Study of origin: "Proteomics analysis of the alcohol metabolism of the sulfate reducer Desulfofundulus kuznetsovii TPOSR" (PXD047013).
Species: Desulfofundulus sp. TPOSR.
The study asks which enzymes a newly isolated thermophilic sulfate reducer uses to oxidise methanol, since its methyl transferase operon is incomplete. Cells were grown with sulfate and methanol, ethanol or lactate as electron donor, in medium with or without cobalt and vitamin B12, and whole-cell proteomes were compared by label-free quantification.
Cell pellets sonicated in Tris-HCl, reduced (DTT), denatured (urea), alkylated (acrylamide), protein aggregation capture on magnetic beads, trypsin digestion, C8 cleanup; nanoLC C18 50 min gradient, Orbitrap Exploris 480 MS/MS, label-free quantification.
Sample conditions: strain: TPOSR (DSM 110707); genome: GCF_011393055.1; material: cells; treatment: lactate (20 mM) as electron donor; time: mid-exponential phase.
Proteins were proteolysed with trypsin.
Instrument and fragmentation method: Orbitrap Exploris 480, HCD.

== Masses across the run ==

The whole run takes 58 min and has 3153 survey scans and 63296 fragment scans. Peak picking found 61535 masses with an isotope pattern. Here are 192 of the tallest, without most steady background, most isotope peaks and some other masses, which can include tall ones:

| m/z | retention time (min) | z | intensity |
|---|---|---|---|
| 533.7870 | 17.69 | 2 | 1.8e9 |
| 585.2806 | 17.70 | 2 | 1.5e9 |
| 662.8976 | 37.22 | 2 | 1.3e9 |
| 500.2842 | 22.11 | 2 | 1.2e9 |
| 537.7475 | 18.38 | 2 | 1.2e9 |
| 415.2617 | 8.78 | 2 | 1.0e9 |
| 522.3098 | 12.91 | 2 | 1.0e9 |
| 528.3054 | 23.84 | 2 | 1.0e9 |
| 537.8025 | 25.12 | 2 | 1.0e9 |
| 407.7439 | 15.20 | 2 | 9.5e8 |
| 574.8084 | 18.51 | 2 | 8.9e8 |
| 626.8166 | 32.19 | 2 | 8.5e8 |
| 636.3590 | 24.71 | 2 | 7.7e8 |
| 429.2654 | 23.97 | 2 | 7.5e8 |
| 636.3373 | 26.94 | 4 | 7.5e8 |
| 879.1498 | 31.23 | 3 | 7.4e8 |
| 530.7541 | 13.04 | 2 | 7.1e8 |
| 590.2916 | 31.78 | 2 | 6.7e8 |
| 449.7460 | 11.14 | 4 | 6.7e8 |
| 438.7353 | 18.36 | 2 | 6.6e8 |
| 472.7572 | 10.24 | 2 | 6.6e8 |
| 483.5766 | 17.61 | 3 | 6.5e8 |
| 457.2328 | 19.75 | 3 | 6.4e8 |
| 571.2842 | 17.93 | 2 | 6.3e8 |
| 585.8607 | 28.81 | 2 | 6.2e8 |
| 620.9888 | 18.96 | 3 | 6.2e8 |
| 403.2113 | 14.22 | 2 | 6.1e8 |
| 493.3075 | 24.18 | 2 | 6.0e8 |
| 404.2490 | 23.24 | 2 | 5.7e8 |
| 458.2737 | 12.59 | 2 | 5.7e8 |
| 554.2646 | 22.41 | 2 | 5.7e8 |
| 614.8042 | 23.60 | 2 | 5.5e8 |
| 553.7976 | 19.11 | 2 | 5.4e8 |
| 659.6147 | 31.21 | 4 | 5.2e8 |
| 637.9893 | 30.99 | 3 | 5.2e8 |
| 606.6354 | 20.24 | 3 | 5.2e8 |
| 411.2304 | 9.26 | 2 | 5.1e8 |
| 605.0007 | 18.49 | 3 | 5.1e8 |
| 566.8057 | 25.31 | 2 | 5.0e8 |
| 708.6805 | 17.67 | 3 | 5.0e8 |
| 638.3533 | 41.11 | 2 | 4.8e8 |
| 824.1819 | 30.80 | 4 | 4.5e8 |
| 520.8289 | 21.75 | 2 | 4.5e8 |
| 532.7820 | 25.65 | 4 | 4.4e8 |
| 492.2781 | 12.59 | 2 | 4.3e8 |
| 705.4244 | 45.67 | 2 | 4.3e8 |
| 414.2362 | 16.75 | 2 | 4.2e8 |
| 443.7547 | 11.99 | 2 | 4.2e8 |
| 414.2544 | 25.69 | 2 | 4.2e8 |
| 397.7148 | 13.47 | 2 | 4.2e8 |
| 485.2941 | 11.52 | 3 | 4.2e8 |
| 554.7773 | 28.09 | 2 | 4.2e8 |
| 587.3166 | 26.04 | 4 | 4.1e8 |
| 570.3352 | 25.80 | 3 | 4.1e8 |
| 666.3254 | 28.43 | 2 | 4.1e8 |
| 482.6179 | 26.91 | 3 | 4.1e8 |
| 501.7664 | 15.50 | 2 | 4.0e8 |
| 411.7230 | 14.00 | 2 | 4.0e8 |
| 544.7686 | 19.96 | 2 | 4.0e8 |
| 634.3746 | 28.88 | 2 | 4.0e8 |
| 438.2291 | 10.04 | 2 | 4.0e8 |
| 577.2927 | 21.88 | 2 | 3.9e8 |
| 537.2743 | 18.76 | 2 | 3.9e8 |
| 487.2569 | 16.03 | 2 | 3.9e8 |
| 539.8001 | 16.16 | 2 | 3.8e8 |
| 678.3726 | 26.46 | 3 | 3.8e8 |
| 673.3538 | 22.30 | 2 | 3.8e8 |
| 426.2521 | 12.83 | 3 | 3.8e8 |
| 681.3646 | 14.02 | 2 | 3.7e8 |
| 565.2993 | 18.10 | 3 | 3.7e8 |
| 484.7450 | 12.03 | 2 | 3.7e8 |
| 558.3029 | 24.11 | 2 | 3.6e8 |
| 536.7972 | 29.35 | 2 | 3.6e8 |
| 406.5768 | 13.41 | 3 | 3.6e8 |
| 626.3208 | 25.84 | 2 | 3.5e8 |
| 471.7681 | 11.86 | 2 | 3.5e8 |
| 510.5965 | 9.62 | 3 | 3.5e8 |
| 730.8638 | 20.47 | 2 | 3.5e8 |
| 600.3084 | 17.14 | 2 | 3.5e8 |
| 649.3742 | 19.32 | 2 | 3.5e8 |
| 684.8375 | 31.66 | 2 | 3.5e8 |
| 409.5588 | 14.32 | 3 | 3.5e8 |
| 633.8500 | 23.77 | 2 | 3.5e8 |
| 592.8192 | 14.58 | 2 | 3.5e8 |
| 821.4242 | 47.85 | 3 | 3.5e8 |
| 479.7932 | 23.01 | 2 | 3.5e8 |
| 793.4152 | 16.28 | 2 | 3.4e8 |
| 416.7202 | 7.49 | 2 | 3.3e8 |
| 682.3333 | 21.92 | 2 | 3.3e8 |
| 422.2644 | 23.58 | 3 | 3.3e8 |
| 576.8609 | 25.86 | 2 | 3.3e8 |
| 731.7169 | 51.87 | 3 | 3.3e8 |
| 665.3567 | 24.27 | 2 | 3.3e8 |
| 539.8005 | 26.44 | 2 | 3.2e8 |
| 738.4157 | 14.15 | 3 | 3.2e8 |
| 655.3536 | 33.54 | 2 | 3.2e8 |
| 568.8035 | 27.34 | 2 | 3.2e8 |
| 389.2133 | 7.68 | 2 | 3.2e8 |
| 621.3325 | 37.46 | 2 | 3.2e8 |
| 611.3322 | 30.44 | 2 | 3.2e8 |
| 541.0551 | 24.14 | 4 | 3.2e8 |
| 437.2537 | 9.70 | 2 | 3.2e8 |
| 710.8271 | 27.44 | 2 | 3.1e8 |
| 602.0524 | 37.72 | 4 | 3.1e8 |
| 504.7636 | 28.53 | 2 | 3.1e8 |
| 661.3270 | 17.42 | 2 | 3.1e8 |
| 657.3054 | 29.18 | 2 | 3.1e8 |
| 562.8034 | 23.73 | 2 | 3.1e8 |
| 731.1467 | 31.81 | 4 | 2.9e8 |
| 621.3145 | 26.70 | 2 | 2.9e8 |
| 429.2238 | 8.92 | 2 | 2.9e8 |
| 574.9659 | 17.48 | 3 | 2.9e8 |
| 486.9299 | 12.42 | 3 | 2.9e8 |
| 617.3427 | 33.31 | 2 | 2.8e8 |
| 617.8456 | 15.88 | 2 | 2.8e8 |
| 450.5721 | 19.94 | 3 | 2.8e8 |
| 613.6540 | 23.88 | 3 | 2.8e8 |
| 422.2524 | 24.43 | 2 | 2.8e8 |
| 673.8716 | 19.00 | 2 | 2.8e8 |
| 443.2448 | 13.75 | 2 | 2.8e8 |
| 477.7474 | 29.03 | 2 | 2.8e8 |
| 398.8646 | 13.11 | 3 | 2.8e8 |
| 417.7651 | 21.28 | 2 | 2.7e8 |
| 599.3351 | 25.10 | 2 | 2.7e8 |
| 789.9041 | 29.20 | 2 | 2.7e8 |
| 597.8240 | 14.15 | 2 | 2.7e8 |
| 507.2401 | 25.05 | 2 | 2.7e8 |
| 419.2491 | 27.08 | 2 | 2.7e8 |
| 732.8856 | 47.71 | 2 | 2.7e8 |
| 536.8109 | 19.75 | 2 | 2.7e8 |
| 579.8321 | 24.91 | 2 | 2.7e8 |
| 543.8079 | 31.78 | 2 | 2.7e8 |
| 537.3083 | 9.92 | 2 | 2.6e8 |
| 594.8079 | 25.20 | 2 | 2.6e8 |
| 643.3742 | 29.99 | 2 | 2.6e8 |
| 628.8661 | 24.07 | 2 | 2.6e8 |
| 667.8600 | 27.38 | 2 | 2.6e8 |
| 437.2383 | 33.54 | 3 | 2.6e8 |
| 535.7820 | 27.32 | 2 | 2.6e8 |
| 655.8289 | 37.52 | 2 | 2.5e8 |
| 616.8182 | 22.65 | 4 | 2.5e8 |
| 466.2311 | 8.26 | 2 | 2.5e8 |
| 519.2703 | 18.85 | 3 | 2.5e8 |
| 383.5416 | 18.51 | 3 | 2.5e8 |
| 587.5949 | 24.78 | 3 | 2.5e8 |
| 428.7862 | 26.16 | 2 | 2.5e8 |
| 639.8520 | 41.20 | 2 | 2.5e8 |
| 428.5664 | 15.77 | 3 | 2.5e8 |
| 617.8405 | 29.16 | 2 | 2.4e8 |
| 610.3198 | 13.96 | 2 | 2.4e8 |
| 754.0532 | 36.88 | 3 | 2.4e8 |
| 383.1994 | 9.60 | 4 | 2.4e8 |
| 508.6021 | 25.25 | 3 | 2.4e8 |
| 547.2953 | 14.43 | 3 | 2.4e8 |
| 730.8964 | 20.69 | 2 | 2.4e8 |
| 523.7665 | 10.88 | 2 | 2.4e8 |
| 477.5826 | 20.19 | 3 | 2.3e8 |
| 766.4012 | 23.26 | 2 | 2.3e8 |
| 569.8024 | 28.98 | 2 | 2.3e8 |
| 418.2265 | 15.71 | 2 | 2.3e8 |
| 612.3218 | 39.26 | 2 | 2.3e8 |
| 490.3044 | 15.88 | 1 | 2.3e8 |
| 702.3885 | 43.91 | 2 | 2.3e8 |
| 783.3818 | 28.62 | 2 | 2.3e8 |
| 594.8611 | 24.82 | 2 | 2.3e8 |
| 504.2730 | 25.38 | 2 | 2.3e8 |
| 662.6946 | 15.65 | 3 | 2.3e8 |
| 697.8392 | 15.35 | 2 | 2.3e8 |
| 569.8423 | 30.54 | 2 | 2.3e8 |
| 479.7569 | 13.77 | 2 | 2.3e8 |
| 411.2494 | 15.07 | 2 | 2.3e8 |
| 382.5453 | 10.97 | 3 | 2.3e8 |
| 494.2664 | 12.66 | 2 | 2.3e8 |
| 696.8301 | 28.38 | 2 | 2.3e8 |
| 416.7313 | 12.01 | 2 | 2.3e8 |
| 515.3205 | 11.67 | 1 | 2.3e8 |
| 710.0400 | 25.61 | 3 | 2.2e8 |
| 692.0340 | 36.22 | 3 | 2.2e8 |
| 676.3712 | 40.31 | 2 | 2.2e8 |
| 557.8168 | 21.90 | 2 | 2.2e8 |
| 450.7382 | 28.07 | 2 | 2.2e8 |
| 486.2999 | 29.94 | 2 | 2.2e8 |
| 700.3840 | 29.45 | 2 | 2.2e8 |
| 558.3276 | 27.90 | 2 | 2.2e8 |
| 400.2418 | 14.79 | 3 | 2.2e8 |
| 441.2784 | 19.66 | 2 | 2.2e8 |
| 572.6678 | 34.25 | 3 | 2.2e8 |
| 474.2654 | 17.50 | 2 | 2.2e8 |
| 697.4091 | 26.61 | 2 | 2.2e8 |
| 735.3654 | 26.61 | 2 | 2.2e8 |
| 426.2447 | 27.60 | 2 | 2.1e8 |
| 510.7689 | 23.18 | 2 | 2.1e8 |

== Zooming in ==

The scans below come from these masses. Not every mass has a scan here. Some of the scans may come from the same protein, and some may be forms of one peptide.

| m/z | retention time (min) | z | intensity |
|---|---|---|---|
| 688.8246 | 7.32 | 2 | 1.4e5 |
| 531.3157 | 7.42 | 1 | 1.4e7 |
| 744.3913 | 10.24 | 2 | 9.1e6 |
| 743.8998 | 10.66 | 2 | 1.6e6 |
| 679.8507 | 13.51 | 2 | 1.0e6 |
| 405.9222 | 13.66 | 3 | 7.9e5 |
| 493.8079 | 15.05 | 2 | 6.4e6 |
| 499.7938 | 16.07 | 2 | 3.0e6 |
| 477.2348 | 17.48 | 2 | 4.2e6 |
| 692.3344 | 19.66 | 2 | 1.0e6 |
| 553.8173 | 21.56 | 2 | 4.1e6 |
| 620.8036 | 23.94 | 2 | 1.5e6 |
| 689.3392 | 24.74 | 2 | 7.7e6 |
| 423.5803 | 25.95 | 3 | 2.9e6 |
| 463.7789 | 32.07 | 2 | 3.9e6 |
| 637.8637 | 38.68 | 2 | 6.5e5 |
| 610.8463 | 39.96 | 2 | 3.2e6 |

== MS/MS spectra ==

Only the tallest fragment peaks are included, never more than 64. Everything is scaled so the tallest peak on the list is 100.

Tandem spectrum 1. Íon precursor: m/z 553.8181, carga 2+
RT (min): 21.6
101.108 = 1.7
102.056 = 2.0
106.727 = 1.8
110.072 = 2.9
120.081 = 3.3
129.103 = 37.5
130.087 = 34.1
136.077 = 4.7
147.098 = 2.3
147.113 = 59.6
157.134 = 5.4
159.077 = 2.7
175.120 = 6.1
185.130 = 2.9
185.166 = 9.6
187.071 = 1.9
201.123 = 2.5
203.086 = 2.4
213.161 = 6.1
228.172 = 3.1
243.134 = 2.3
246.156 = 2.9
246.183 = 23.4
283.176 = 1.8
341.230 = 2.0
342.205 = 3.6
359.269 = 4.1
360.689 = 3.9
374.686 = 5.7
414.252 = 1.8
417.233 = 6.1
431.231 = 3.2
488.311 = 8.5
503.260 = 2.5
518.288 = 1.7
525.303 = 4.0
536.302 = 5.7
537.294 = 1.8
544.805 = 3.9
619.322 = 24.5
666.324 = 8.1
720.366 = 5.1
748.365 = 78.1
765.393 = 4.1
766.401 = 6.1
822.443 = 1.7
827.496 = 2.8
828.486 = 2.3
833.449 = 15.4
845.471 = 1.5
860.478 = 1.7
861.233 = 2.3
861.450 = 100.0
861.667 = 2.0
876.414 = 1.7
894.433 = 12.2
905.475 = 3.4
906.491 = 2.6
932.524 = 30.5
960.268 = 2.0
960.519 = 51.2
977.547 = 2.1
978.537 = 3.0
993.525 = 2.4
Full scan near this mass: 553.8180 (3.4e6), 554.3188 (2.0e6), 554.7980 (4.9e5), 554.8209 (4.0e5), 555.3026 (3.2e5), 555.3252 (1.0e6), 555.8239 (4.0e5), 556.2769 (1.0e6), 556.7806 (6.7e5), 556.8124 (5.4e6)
Fragment ions:
m/z 101.108: imm. K
m/z 102.056: imm. E
m/z 129.103: y1-H2O
m/z 130.087: y1-NH3
m/z 136.077: imm. Y
m/z 147.113: y1
m/z 157.134: a2
m/z 185.130: b2
m/z 185.166: int(LV-CO)
m/z 213.161: int(LV)
m/z 228.172: y2-H2O
m/z 243.134: int(EL)
m/z 246.183: y2
m/z 341.230: b3
m/z 342.205: int(ELV)
m/z 359.269: y3
m/z 374.686: b6(2+)
m/z 431.231: b7(2+)
m/z 488.311: y4
m/z 544.805: precursor-H2O(2+)
m/z 619.322: b5
m/z 720.366: a6
m/z 748.365: b6
m/z 766.401: y6
m/z 833.449: a7
m/z 861.450: b7
m/z 905.475: y7-NH3
m/z 932.524: a8
m/z 960.519: b8
Best match: ALRYDELVK - 99%

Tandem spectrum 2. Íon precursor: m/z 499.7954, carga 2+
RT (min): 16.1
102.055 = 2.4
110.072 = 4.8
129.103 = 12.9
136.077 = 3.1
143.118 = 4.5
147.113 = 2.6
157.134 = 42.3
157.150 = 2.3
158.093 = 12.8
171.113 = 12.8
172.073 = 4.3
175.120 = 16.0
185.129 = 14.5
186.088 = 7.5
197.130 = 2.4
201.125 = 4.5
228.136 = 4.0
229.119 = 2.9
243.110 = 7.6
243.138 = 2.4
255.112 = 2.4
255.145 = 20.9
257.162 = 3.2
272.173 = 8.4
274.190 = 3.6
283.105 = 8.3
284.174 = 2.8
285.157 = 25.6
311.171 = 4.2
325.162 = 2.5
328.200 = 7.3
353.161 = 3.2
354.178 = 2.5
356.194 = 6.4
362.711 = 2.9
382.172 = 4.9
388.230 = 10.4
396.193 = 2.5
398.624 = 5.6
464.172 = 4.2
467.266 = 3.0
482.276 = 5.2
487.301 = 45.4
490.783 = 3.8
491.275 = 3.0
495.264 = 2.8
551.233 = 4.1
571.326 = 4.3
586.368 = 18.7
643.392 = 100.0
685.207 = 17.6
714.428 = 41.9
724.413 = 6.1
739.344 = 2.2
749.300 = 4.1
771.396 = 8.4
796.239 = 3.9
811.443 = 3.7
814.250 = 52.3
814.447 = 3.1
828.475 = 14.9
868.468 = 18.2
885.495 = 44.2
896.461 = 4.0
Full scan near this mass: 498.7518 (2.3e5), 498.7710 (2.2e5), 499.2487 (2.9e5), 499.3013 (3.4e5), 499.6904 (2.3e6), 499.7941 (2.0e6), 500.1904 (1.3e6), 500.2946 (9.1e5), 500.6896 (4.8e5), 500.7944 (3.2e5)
Fragment ions:
m/z 143.118: a2
m/z 158.093: y1-NH3
m/z 171.113: b2
m/z 172.073: int(GN)
m/z 175.120: y1
m/z 186.088: int(NA)
m/z 228.136: int(AGV)
m/z 243.110: int(GNA)
m/z 257.162: a3
m/z 274.190: y2
m/z 285.157: b3
m/z 328.200: a4
m/z 356.194: b4
m/z 388.230: y3
m/z 396.193: b5-NH3
m/z 487.301: y4
m/z 490.783: precursor-H2O(2+)
m/z 491.275: precursor-NH3(2+)
m/z 495.264: b6-NH3
m/z 586.368: y5
m/z 643.392: y6
m/z 714.428: y7
m/z 811.443: y8-NH3
m/z 828.475: y8
m/z 868.468: y9-NH3
m/z 885.495: y9
Best match: LGNAGVVNVR - 99%

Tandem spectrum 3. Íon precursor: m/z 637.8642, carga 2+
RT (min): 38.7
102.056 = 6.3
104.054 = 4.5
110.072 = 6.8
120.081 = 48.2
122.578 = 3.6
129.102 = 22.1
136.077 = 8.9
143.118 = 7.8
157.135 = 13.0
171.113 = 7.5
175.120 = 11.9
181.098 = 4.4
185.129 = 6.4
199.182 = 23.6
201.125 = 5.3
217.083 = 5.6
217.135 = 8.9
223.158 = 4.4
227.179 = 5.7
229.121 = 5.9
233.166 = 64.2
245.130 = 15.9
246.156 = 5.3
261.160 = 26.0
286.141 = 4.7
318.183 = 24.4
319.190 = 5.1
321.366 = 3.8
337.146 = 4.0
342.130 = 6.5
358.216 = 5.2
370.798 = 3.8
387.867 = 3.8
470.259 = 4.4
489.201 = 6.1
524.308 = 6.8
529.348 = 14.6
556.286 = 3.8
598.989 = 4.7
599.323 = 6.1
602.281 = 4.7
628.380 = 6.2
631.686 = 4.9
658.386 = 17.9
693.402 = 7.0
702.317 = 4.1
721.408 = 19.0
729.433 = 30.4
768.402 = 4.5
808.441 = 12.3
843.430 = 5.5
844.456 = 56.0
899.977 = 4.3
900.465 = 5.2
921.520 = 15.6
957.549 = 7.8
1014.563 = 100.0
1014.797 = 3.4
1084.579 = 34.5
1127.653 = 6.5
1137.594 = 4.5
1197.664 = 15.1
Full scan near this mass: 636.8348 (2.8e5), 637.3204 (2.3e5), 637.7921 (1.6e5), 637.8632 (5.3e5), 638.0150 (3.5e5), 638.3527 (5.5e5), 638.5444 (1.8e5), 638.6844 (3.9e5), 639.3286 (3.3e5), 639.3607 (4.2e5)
Fragment ions:
m/z 102.056: imm. E
m/z 120.081: imm. F
m/z 143.118: int(LG-CO)
m/z 157.135: int(AL-CO)
m/z 171.113: int(LG)
m/z 175.120: y1
m/z 185.129: int(AL)
m/z 201.125: int(LD-CO)
m/z 229.121: int(LD)
m/z 233.166: a2
m/z 246.156: y2
m/z 261.160: b2
m/z 286.141: int(GLD)
m/z 318.183: b3
m/z 529.348: y5
m/z 599.323: b6-H2O
m/z 658.386: y6
m/z 729.433: y7
m/z 844.456: y8
m/z 957.549: y9
m/z 1014.563: y10
m/z 1127.653: y11
Best match: FLGLDAEALVAR - 99%

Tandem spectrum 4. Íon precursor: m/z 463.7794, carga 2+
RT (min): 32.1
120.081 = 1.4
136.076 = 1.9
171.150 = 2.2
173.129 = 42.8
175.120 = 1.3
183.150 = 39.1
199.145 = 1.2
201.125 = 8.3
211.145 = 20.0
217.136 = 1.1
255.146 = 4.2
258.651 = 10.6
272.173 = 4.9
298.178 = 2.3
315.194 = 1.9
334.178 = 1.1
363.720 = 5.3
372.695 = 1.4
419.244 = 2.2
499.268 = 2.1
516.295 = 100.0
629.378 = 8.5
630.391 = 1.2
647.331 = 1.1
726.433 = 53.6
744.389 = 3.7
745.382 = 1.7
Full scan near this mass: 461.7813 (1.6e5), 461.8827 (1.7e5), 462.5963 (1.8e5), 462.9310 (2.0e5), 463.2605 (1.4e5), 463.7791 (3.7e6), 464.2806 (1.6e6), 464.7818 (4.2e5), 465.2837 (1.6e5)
Fragment ions:
m/z 120.081: imm. F
m/z 173.129: a2
m/z 175.120: y1
m/z 183.150: int(LP-CO)
m/z 201.125: b2
m/z 211.145: int(LP)
m/z 255.146: y2-NH3
m/z 258.651: y4(2+)
m/z 272.173: y2
m/z 298.178: b3
m/z 315.194: y5(2+)
m/z 363.720: y6(2+)
m/z 419.244: y3
m/z 499.268: y4-NH3
m/z 516.295: y4
m/z 629.378: y5
m/z 726.433: y6
Best match: SLPLPFPR - 99%

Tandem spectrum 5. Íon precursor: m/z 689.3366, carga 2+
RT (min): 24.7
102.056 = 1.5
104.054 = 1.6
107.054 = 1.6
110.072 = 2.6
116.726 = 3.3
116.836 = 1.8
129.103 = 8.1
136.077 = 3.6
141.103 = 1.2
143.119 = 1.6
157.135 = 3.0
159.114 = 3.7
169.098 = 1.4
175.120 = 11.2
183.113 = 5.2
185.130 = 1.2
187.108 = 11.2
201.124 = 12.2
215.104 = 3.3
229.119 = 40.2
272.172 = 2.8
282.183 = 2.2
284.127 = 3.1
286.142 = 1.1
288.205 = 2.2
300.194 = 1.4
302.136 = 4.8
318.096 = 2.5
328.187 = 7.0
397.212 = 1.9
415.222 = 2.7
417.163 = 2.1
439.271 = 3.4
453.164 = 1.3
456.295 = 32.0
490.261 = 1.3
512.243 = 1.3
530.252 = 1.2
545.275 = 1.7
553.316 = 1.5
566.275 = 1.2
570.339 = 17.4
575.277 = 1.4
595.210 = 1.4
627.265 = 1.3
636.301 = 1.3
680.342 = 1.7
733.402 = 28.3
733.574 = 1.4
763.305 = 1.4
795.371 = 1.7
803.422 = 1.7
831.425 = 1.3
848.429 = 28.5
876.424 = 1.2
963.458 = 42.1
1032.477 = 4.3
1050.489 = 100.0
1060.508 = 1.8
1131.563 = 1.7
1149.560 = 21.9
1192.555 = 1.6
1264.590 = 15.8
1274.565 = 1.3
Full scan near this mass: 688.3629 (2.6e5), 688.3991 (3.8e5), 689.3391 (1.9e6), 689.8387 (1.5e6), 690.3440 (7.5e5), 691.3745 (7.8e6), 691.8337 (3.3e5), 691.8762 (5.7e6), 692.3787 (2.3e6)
Fragment ions:
m/z 136.077: imm. Y
m/z 141.103: int(PA-CO)
m/z 157.135: int(AI-CO)
m/z 159.114: int(VS-CO)
m/z 169.098: int(PA)
m/z 175.120: y1
m/z 185.130: int(AI)
m/z 187.108: int(VS)
m/z 201.124: a2
m/z 215.104: int(DV)
m/z 229.119: b2
m/z 282.183: int(PAI)
m/z 284.127: int(DVS-H2O)
m/z 288.205: y2
m/z 300.194: a3
m/z 302.136: int(DVS)
m/z 318.096: int(SDD)
m/z 328.187: b3
m/z 397.212: b4-H2O
m/z 415.222: b4
m/z 417.163: int(DVSD)
m/z 439.271: y4-NH3
m/z 456.295: y4
m/z 512.243: b5-H2O
m/z 530.252: b5
m/z 553.316: y5-NH3
m/z 566.275: y10-H2O(2+)
m/z 570.339: y5
m/z 575.277: y10(2+)
m/z 627.265: b6-H2O
m/z 733.402: y6
m/z 848.429: y7
m/z 963.458: y8
m/z 1032.477: y9-H2O
m/z 1050.489: y9
m/z 1149.560: y10
m/z 1264.590: y11
Best match: LDVSDDYNPAIR - 99%

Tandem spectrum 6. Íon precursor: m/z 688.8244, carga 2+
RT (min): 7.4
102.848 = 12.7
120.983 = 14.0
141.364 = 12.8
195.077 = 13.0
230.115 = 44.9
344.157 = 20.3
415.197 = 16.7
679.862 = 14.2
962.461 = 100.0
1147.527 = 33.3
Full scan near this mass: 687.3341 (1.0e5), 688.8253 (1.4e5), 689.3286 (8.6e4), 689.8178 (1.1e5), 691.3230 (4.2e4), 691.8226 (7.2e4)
Fragment ions:
m/z 230.115: b2
m/z 344.157: b3
m/z 415.197: b4
m/z 962.461: y9
Best match: TQNAPTSTGTENR - 80%

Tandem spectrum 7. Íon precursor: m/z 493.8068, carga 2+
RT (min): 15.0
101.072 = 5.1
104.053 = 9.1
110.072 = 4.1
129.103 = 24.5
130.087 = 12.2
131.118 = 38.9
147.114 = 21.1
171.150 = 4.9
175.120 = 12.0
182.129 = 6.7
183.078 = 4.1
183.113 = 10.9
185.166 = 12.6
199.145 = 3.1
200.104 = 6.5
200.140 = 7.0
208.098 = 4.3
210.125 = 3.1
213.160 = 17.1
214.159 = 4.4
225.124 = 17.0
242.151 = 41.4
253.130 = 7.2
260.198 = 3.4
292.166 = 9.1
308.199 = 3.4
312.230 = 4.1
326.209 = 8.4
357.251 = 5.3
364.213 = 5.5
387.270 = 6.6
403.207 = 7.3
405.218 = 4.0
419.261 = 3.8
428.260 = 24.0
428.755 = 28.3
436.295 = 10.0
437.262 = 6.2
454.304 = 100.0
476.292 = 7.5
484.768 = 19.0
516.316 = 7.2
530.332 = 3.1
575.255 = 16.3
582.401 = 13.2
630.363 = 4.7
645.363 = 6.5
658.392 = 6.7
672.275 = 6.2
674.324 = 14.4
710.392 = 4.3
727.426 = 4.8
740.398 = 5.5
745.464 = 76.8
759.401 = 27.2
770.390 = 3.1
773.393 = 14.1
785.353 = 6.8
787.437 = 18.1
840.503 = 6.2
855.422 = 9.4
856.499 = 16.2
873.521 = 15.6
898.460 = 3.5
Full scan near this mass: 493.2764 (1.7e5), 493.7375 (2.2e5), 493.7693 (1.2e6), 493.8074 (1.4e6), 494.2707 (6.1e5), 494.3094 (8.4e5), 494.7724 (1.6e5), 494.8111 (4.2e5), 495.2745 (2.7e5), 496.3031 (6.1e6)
Fragment ions:
m/z 101.072: imm. Q
m/z 129.103: y1-H2O
m/z 130.087: y1-NH3
m/z 147.114: y1
m/z 225.124: b2-NH3
m/z 242.151: b2
m/z 260.198: y2
m/z 292.166: int(YK)
m/z 308.199: int(PPI)
m/z 357.251: y3
m/z 364.213: b6(2+)
m/z 405.218: b3
m/z 428.755: y7-NH3(2+)
m/z 436.295: y4-H2O
m/z 437.262: y7(2+)
m/z 454.304: y4
m/z 582.401: y5
m/z 630.363: b5
m/z 710.392: b6-NH3
m/z 745.464: y6
m/z 840.503: b7
m/z 856.499: y7-NH3
m/z 873.521: y7
Best match: LQYKPPIK - 99%

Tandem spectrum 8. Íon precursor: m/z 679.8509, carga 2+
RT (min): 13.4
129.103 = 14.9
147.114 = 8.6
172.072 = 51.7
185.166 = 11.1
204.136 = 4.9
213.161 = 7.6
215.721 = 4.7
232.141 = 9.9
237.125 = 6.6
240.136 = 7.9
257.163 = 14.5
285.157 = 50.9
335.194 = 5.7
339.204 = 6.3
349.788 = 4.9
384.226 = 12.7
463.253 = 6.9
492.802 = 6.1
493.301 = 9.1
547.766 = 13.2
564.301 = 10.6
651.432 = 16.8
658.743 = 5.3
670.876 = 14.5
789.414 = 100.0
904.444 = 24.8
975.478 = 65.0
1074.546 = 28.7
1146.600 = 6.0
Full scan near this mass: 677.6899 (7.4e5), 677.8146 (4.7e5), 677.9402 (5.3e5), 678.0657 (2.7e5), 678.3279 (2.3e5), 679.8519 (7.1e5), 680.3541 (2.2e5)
Fragment ions:
m/z 129.103: y1-H2O
m/z 147.114: y1
m/z 172.072: b2
m/z 185.166: int(IV-CO)
m/z 213.161: int(IV)
m/z 257.163: a3
m/z 285.157: b3
m/z 335.194: y3
m/z 384.226: b4
m/z 463.253: y5
m/z 564.301: y6
m/z 789.414: y8
m/z 904.444: y9
m/z 975.478: y10
m/z 1074.546: y11
Best match: GNIVADPQTGATSK - 99%

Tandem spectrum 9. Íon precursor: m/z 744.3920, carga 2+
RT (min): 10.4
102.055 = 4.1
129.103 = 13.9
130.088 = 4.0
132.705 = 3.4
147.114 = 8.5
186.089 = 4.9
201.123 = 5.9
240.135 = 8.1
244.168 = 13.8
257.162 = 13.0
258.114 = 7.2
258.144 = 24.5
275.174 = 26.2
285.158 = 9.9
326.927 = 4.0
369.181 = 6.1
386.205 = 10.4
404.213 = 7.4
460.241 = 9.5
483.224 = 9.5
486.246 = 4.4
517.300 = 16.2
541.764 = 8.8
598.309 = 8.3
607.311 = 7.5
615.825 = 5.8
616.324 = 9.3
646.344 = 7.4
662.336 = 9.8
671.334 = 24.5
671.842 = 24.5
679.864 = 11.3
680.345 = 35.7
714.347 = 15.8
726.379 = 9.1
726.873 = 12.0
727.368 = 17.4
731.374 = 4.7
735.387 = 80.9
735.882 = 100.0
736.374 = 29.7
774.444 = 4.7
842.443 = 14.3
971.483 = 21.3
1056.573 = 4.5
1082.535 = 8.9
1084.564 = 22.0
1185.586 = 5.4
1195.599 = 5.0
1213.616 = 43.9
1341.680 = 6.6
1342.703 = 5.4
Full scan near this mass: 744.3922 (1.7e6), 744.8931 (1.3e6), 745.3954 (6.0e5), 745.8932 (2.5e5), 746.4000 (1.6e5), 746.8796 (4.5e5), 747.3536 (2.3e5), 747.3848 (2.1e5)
Fragment ions:
m/z 102.055: a1
m/z 129.103: y1-H2O
m/z 130.088: y1-NH3
m/z 147.114: y1
m/z 201.123: a2
m/z 257.162: y2-H2O
m/z 258.144: y2-NH3
m/z 275.174: y2
m/z 386.205: y3-H2O
m/z 404.213: y3
m/z 486.246: b8(2+)
m/z 517.300: y4
m/z 598.309: b10-H2O(2+)
m/z 607.311: b10(2+)
m/z 646.344: y5
m/z 662.336: b11-H2O(2+)
m/z 671.334: b11(2+)
m/z 671.842: b11(2+) 13C
m/z 679.864: y11(2+)
m/z 714.347: b6
m/z 735.387: precursor-H2O(2+)
m/z 735.882: precursor-NH3(2+)
m/z 774.444: y6
m/z 842.443: b7
m/z 971.483: b8
m/z 1056.573: a9
m/z 1084.564: b9
m/z 1195.599: b10-H2O
m/z 1213.616: b10
m/z 1341.680: b11
Best match: EVAREEKELEQK - 99%

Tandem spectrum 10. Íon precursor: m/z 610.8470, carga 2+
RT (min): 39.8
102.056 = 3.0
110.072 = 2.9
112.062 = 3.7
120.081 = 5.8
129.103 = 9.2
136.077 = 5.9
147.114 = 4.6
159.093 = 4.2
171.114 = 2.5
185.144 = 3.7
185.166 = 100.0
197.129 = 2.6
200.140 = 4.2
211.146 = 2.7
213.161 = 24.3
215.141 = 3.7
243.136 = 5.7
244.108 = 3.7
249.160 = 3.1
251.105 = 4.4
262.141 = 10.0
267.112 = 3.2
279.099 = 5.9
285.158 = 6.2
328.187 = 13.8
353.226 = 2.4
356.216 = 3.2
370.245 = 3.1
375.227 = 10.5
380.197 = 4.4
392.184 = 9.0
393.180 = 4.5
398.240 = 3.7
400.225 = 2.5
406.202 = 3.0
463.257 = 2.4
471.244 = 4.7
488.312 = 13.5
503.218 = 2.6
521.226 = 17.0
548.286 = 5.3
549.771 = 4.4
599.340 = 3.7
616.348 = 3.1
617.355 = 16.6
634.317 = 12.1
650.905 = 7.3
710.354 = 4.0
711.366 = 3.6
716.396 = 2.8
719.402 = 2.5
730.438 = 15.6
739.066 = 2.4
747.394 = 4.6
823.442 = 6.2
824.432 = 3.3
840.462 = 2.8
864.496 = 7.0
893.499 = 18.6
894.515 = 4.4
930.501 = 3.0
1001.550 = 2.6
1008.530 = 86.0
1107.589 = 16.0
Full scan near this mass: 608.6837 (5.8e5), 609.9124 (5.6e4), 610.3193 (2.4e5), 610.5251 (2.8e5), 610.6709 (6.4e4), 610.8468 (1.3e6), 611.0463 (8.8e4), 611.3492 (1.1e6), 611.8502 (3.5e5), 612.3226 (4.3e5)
Fragment ions:
m/z 102.056: imm. E
m/z 129.103: y1-H2O
m/z 136.077: imm. Y
m/z 147.114: y1
m/z 185.166: a2
m/z 213.161: b2
m/z 215.141: int(IE-CO)
m/z 243.136: int(IE)
m/z 251.105: int(DY-CO)
m/z 262.141: y2
m/z 279.099: int(DY)
m/z 328.187: b3
m/z 375.227: y3
m/z 392.184: int(DYI)
m/z 406.202: int(YIE)
m/z 471.244: int(ELLD)
m/z 488.312: y4
m/z 521.226: int(DYIE)
m/z 599.340: y5-H2O
m/z 617.355: y5
m/z 730.438: y6
m/z 893.499: y7
m/z 1008.530: y8
m/z 1107.589: y9
Best match: LVDYIELLDK - 99%

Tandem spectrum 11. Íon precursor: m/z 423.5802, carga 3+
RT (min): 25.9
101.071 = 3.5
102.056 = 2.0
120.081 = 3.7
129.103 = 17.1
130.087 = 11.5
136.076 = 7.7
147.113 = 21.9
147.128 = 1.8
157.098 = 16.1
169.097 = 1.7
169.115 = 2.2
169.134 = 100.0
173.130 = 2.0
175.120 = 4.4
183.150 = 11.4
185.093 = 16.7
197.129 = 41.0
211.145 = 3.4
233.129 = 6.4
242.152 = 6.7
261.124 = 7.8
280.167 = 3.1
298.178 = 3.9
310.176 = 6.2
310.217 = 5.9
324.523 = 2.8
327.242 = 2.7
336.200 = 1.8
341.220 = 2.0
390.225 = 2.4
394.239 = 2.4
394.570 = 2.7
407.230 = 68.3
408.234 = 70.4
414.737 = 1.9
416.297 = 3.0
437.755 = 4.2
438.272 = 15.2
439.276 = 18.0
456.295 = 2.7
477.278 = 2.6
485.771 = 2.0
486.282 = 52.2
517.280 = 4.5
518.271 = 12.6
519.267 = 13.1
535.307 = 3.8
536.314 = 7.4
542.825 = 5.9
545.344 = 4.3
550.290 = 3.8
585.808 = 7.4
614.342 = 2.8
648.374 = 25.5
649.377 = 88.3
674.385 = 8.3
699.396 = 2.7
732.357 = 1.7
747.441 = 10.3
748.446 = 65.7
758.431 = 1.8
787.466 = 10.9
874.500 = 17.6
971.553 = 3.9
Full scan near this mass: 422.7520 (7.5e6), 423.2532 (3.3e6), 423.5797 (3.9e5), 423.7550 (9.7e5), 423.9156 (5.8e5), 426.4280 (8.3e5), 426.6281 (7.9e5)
Fragment ions:
m/z 102.056: imm. E
m/z 157.098: a2
m/z 175.120: y1
m/z 185.093: b2
m/z 280.167: b3-H2O
m/z 298.178: b3
m/z 324.523: y8(3+)
m/z 394.239: y6(2+)
m/z 394.570: y10(3+)
m/z 416.297: y3
m/z 437.755: y7(2+)
m/z 477.278: y8-H2O(2+)
m/z 486.282: y8(2+)
m/z 542.825: y9(2+)
m/z 545.344: y4
m/z 674.385: y5
m/z 787.466: y6
m/z 874.500: y7
m/z 971.553: y8
Best match: SPLPSLEELKR - 99%

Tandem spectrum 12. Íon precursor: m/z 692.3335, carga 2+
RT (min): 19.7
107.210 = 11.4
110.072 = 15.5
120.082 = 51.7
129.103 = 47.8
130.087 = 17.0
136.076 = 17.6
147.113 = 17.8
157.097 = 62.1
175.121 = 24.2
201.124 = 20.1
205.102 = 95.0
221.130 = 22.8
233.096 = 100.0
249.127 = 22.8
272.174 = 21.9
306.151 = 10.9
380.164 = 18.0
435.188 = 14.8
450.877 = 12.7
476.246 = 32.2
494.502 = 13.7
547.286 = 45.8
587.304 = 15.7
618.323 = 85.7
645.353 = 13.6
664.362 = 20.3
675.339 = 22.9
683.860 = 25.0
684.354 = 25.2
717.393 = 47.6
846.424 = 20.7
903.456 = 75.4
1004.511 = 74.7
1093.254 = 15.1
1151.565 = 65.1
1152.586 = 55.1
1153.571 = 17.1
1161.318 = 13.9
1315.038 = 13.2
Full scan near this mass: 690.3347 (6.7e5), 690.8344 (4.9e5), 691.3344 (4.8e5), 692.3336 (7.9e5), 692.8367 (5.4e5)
Fragment ions:
m/z 120.082: imm. F
m/z 129.103: y1-H2O
m/z 130.087: y1-NH3
m/z 147.113: y1
m/z 205.102: a2
m/z 233.096: b2
m/z 380.164: b3
m/z 435.188: int(FTGE)
m/z 476.246: y4
m/z 547.286: y5
m/z 618.323: y6
m/z 717.393: y7
m/z 846.424: y8
m/z 903.456: y9
m/z 1004.511: y10
m/z 1151.565: y11
Best match: TMFTGEVAANQSK - 99%

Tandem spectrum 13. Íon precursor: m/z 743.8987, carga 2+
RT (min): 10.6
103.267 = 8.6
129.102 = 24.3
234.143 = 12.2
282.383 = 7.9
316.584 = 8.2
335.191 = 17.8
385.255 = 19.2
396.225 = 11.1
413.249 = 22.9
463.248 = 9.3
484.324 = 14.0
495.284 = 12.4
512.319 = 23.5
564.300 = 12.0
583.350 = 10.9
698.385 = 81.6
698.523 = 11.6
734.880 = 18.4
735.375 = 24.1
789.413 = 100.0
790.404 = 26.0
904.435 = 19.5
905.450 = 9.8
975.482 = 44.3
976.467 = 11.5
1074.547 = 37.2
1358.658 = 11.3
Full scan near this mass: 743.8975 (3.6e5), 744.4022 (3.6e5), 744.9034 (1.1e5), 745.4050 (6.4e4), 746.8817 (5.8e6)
Compared with scan 8, the neutral mass is about 128.10 Da heavier. The peaks in common include that scan's y3, y5, y6, y8, y9, y10 and y11. Shifted by that mass: that scan's b3 to 413.249 (b4 here), b4 to 512.319 (b5 here).
Fragment ions:
m/z 129.102: y1-H2O
m/z 234.143: y2
m/z 335.191: y3
m/z 385.255: a4
m/z 396.225: b4-NH3
m/z 413.249: b4
m/z 463.248: y5
m/z 484.324: a5
m/z 495.284: b5-NH3
m/z 512.319: b5
m/z 564.300: y6
m/z 583.350: b6
m/z 698.385: b7
m/z 734.880: precursor-H2O(2+)
m/z 735.375: precursor-NH3(2+)
m/z 789.413: y8
m/z 904.435: y9
m/z 975.482: y10
m/z 1074.547: y11
Best match: KGNIVADPQTGATSK - 99%

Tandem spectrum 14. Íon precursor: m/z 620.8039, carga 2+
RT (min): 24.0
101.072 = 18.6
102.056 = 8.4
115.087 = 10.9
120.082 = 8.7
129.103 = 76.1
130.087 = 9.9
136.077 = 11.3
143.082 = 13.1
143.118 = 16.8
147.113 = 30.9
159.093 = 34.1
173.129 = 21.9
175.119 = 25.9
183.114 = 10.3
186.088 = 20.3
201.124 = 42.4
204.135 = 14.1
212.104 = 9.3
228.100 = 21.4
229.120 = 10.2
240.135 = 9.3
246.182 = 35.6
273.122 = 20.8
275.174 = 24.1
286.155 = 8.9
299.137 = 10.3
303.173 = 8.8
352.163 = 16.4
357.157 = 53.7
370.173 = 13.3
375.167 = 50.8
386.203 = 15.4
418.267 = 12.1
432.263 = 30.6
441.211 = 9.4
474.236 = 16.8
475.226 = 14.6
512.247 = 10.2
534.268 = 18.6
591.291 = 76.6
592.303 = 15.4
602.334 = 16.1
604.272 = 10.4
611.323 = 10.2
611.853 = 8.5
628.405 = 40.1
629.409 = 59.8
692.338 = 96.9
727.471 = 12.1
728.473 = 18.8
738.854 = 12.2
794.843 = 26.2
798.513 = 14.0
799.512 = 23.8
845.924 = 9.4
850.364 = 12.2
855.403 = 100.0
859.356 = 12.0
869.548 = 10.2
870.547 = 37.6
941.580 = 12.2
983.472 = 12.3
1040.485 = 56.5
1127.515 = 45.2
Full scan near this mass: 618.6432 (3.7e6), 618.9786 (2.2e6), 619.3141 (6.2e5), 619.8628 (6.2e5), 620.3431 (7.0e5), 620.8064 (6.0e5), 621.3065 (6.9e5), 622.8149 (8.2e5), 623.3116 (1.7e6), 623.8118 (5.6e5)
Fragment ions:
m/z 101.072: imm. Q
m/z 120.082: imm. F
m/z 136.077: imm. Y
m/z 173.129: a2
m/z 175.119: y1
m/z 183.114: b2-H2O
m/z 201.124: b2
m/z 240.135: b3-H2O
m/z 273.122: y2-NH3
m/z 386.203: b4
m/z 534.268: y4
m/z 591.291: y5
m/z 692.338: y6
m/z 855.403: y7
m/z 1040.485: y9
m/z 1127.515: y10
Best match: LSGQYTGPFDR - 99%

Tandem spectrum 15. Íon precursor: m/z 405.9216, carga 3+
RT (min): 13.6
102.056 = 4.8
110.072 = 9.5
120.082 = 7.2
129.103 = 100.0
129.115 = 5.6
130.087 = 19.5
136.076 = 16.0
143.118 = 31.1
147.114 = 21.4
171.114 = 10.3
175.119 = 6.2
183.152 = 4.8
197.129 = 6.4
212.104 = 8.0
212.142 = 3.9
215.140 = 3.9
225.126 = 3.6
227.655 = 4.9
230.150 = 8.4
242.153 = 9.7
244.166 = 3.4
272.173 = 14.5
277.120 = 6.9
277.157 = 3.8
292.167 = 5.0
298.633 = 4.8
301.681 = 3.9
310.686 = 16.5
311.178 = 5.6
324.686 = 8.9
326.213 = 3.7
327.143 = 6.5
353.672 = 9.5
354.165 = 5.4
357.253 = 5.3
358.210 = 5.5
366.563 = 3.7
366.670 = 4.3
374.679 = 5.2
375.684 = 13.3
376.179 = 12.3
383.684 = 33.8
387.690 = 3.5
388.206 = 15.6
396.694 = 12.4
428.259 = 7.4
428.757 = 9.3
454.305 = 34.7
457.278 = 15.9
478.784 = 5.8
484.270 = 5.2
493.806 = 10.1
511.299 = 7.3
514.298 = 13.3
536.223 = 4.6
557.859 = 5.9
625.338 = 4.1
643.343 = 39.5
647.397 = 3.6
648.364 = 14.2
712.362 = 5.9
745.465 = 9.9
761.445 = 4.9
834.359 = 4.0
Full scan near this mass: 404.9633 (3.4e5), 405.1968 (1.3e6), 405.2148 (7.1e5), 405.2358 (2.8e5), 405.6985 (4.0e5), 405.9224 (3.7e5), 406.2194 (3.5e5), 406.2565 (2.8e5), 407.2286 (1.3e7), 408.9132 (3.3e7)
Compared with scan 7, the neutral mass is about 229.14 Da heavier. Recurring here: that scan's y1, y3, y4 and y6. Shifted by that mass, divided by the ion's charge: scan 7's b6(2+) to 478.784 (b8(2+) here).
Fragment ions:
m/z 129.103: y1-H2O
m/z 130.087: y1-NH3
m/z 136.076: imm. Y
m/z 147.114: y1
m/z 212.142: b2-H2O
m/z 227.655: y4(2+)
m/z 230.150: b2
m/z 326.213: b3-NH3
m/z 357.253: y3
m/z 428.757: y7-NH3(2+)
m/z 454.305: y4
m/z 478.784: b8(2+)
m/z 493.806: y8(2+)
m/z 557.859: y9(2+)
m/z 745.465: y6
Best match: TKLQYKPPIK - 99%
Looks chimeric with: GTRPVHIPNVK (3+), giving y4 457.278, b5 511.299, b6 648.364, b7 761.445

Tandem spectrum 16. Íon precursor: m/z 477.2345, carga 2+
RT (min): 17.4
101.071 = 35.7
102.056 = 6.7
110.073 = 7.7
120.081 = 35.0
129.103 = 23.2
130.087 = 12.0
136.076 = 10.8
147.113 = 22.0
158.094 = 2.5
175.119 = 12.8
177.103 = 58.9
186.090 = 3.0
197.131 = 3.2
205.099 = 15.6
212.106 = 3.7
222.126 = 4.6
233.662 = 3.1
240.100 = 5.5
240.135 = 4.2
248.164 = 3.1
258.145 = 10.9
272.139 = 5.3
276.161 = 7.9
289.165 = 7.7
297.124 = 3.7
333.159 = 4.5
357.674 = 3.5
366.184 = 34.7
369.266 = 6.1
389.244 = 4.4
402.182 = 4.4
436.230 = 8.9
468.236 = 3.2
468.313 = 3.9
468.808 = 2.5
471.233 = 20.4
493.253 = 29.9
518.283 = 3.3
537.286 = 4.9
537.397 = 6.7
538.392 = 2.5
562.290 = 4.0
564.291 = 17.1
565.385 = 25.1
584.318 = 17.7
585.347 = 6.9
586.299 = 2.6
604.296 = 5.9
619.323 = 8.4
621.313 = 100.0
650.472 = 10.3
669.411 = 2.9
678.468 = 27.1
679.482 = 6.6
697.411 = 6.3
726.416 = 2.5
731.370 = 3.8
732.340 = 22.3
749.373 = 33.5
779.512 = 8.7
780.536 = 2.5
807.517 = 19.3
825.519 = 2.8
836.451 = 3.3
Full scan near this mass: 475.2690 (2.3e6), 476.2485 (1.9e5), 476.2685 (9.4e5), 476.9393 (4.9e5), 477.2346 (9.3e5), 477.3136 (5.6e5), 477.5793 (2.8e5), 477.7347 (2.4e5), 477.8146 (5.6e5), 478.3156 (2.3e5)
Fragment ions:
m/z 101.071: imm. Q
m/z 120.081: imm. F
m/z 158.094: y1-NH3
m/z 175.119: y1
m/z 177.103: a2
m/z 186.090: int(QG)
m/z 205.099: b2
m/z 272.139: y2-NH3
m/z 289.165: y2
m/z 333.159: b3
m/z 436.230: y3
m/z 468.236: precursor-H2O(2+)
m/z 493.253: y4
m/z 564.291: y5
m/z 621.313: y6
m/z 732.340: y7-NH3
m/z 749.373: y7
Best match: GFQGAGFNR - 99%

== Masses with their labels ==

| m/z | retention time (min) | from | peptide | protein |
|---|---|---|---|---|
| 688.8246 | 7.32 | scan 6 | TQNAPTSTGTENR (uncertain) | Cytoskeleton protein RodZ-like C-terminal domain-containing protein (A0A1M6B7U5), if the peptide is right |
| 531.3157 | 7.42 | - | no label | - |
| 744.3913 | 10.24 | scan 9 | EVAREEKELEQK | Predicted nucleotidyltransferase (A0A1M6K3R1) |
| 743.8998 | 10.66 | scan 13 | KGNIVADPQTGATSK | Glutamate synthase (NADPH/NADH) small chain (A0A1M6I5E3) |
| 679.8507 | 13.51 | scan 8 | GNIVADPQTGATSK | Glutamate synthase (NADPH/NADH) small chain (A0A1M6I5E3) |
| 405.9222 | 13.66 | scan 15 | TKLQYKPPIK | Uncharacterized protein (A0A1M6E0V1) |
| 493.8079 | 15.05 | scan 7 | LQYKPPIK | Uncharacterized protein (A0A1M6E0V1) |
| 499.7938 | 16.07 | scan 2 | LGNAGVVNVR | Cytoskeleton protein RodZ-like C-terminal domain-containing protein (A0A1M6B7U5) |
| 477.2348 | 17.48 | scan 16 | GFQGAGFNR | Uncharacterized protein (A0A1M6E0V1) |
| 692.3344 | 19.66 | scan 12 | TMFTGEVAANQSK | Cytoskeleton protein RodZ-like C-terminal domain-containing protein (A0A1M6B7U5) |
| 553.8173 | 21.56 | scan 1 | ALRYDELVK | Uncharacterized protein (A0A1M6E0V1) |
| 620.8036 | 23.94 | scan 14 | LSGQYTGPFDR | Uncharacterized protein (A0A1M6E0V1) |
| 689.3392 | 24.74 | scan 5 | LDVSDDYNPAIR | Uncharacterized protein (A0A1M6E0V1) |
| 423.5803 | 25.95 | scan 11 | SPLPSLEELKR | Uncharacterized protein (A0A1M6E0V1) |
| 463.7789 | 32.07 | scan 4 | SLPLPFPR | Uncharacterized protein (A0A1M6E0V1) |
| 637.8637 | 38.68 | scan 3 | FLGLDAEALVAR | Cytoskeleton protein RodZ-like C-terminal domain-containing protein (A0A1M6B7U5) |
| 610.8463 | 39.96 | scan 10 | LVDYIELLDK | Uncharacterized protein (A0A1M6E0V1) |

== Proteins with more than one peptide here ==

- Scans 1, 4, 5, 7, 10, 11, 14, 15 and 16: 9 peptides of Uncharacterized protein (SAMN02745219_01085, A0A1M6E0V1, Desulfofundulus thermosubterraneus). These scans cover residues 2-21, 58-68, 75-84, 140-148, 253-273 and 389-397 of its 538 residues.
- Scans 2, 3 and 12: 3 peptides of Cytoskeleton protein RodZ-like C-terminal domain-containing protein (SAMN02745219_00339, A0A1M6B7U5, Desulfofundulus thermosubterraneus). These scans cover residues 54-65, 195-207 and 219-228 of its 254 residues. Scan 6 may belong here too.
- Scans 8 and 13: 2 peptides of Glutamate synthase (NADPH/NADH) small chain (SAMN02745219_02206, A0A1M6I5E3, Desulfofundulus thermosubterraneus). These scans cover residues 416-430 of its 469 residues.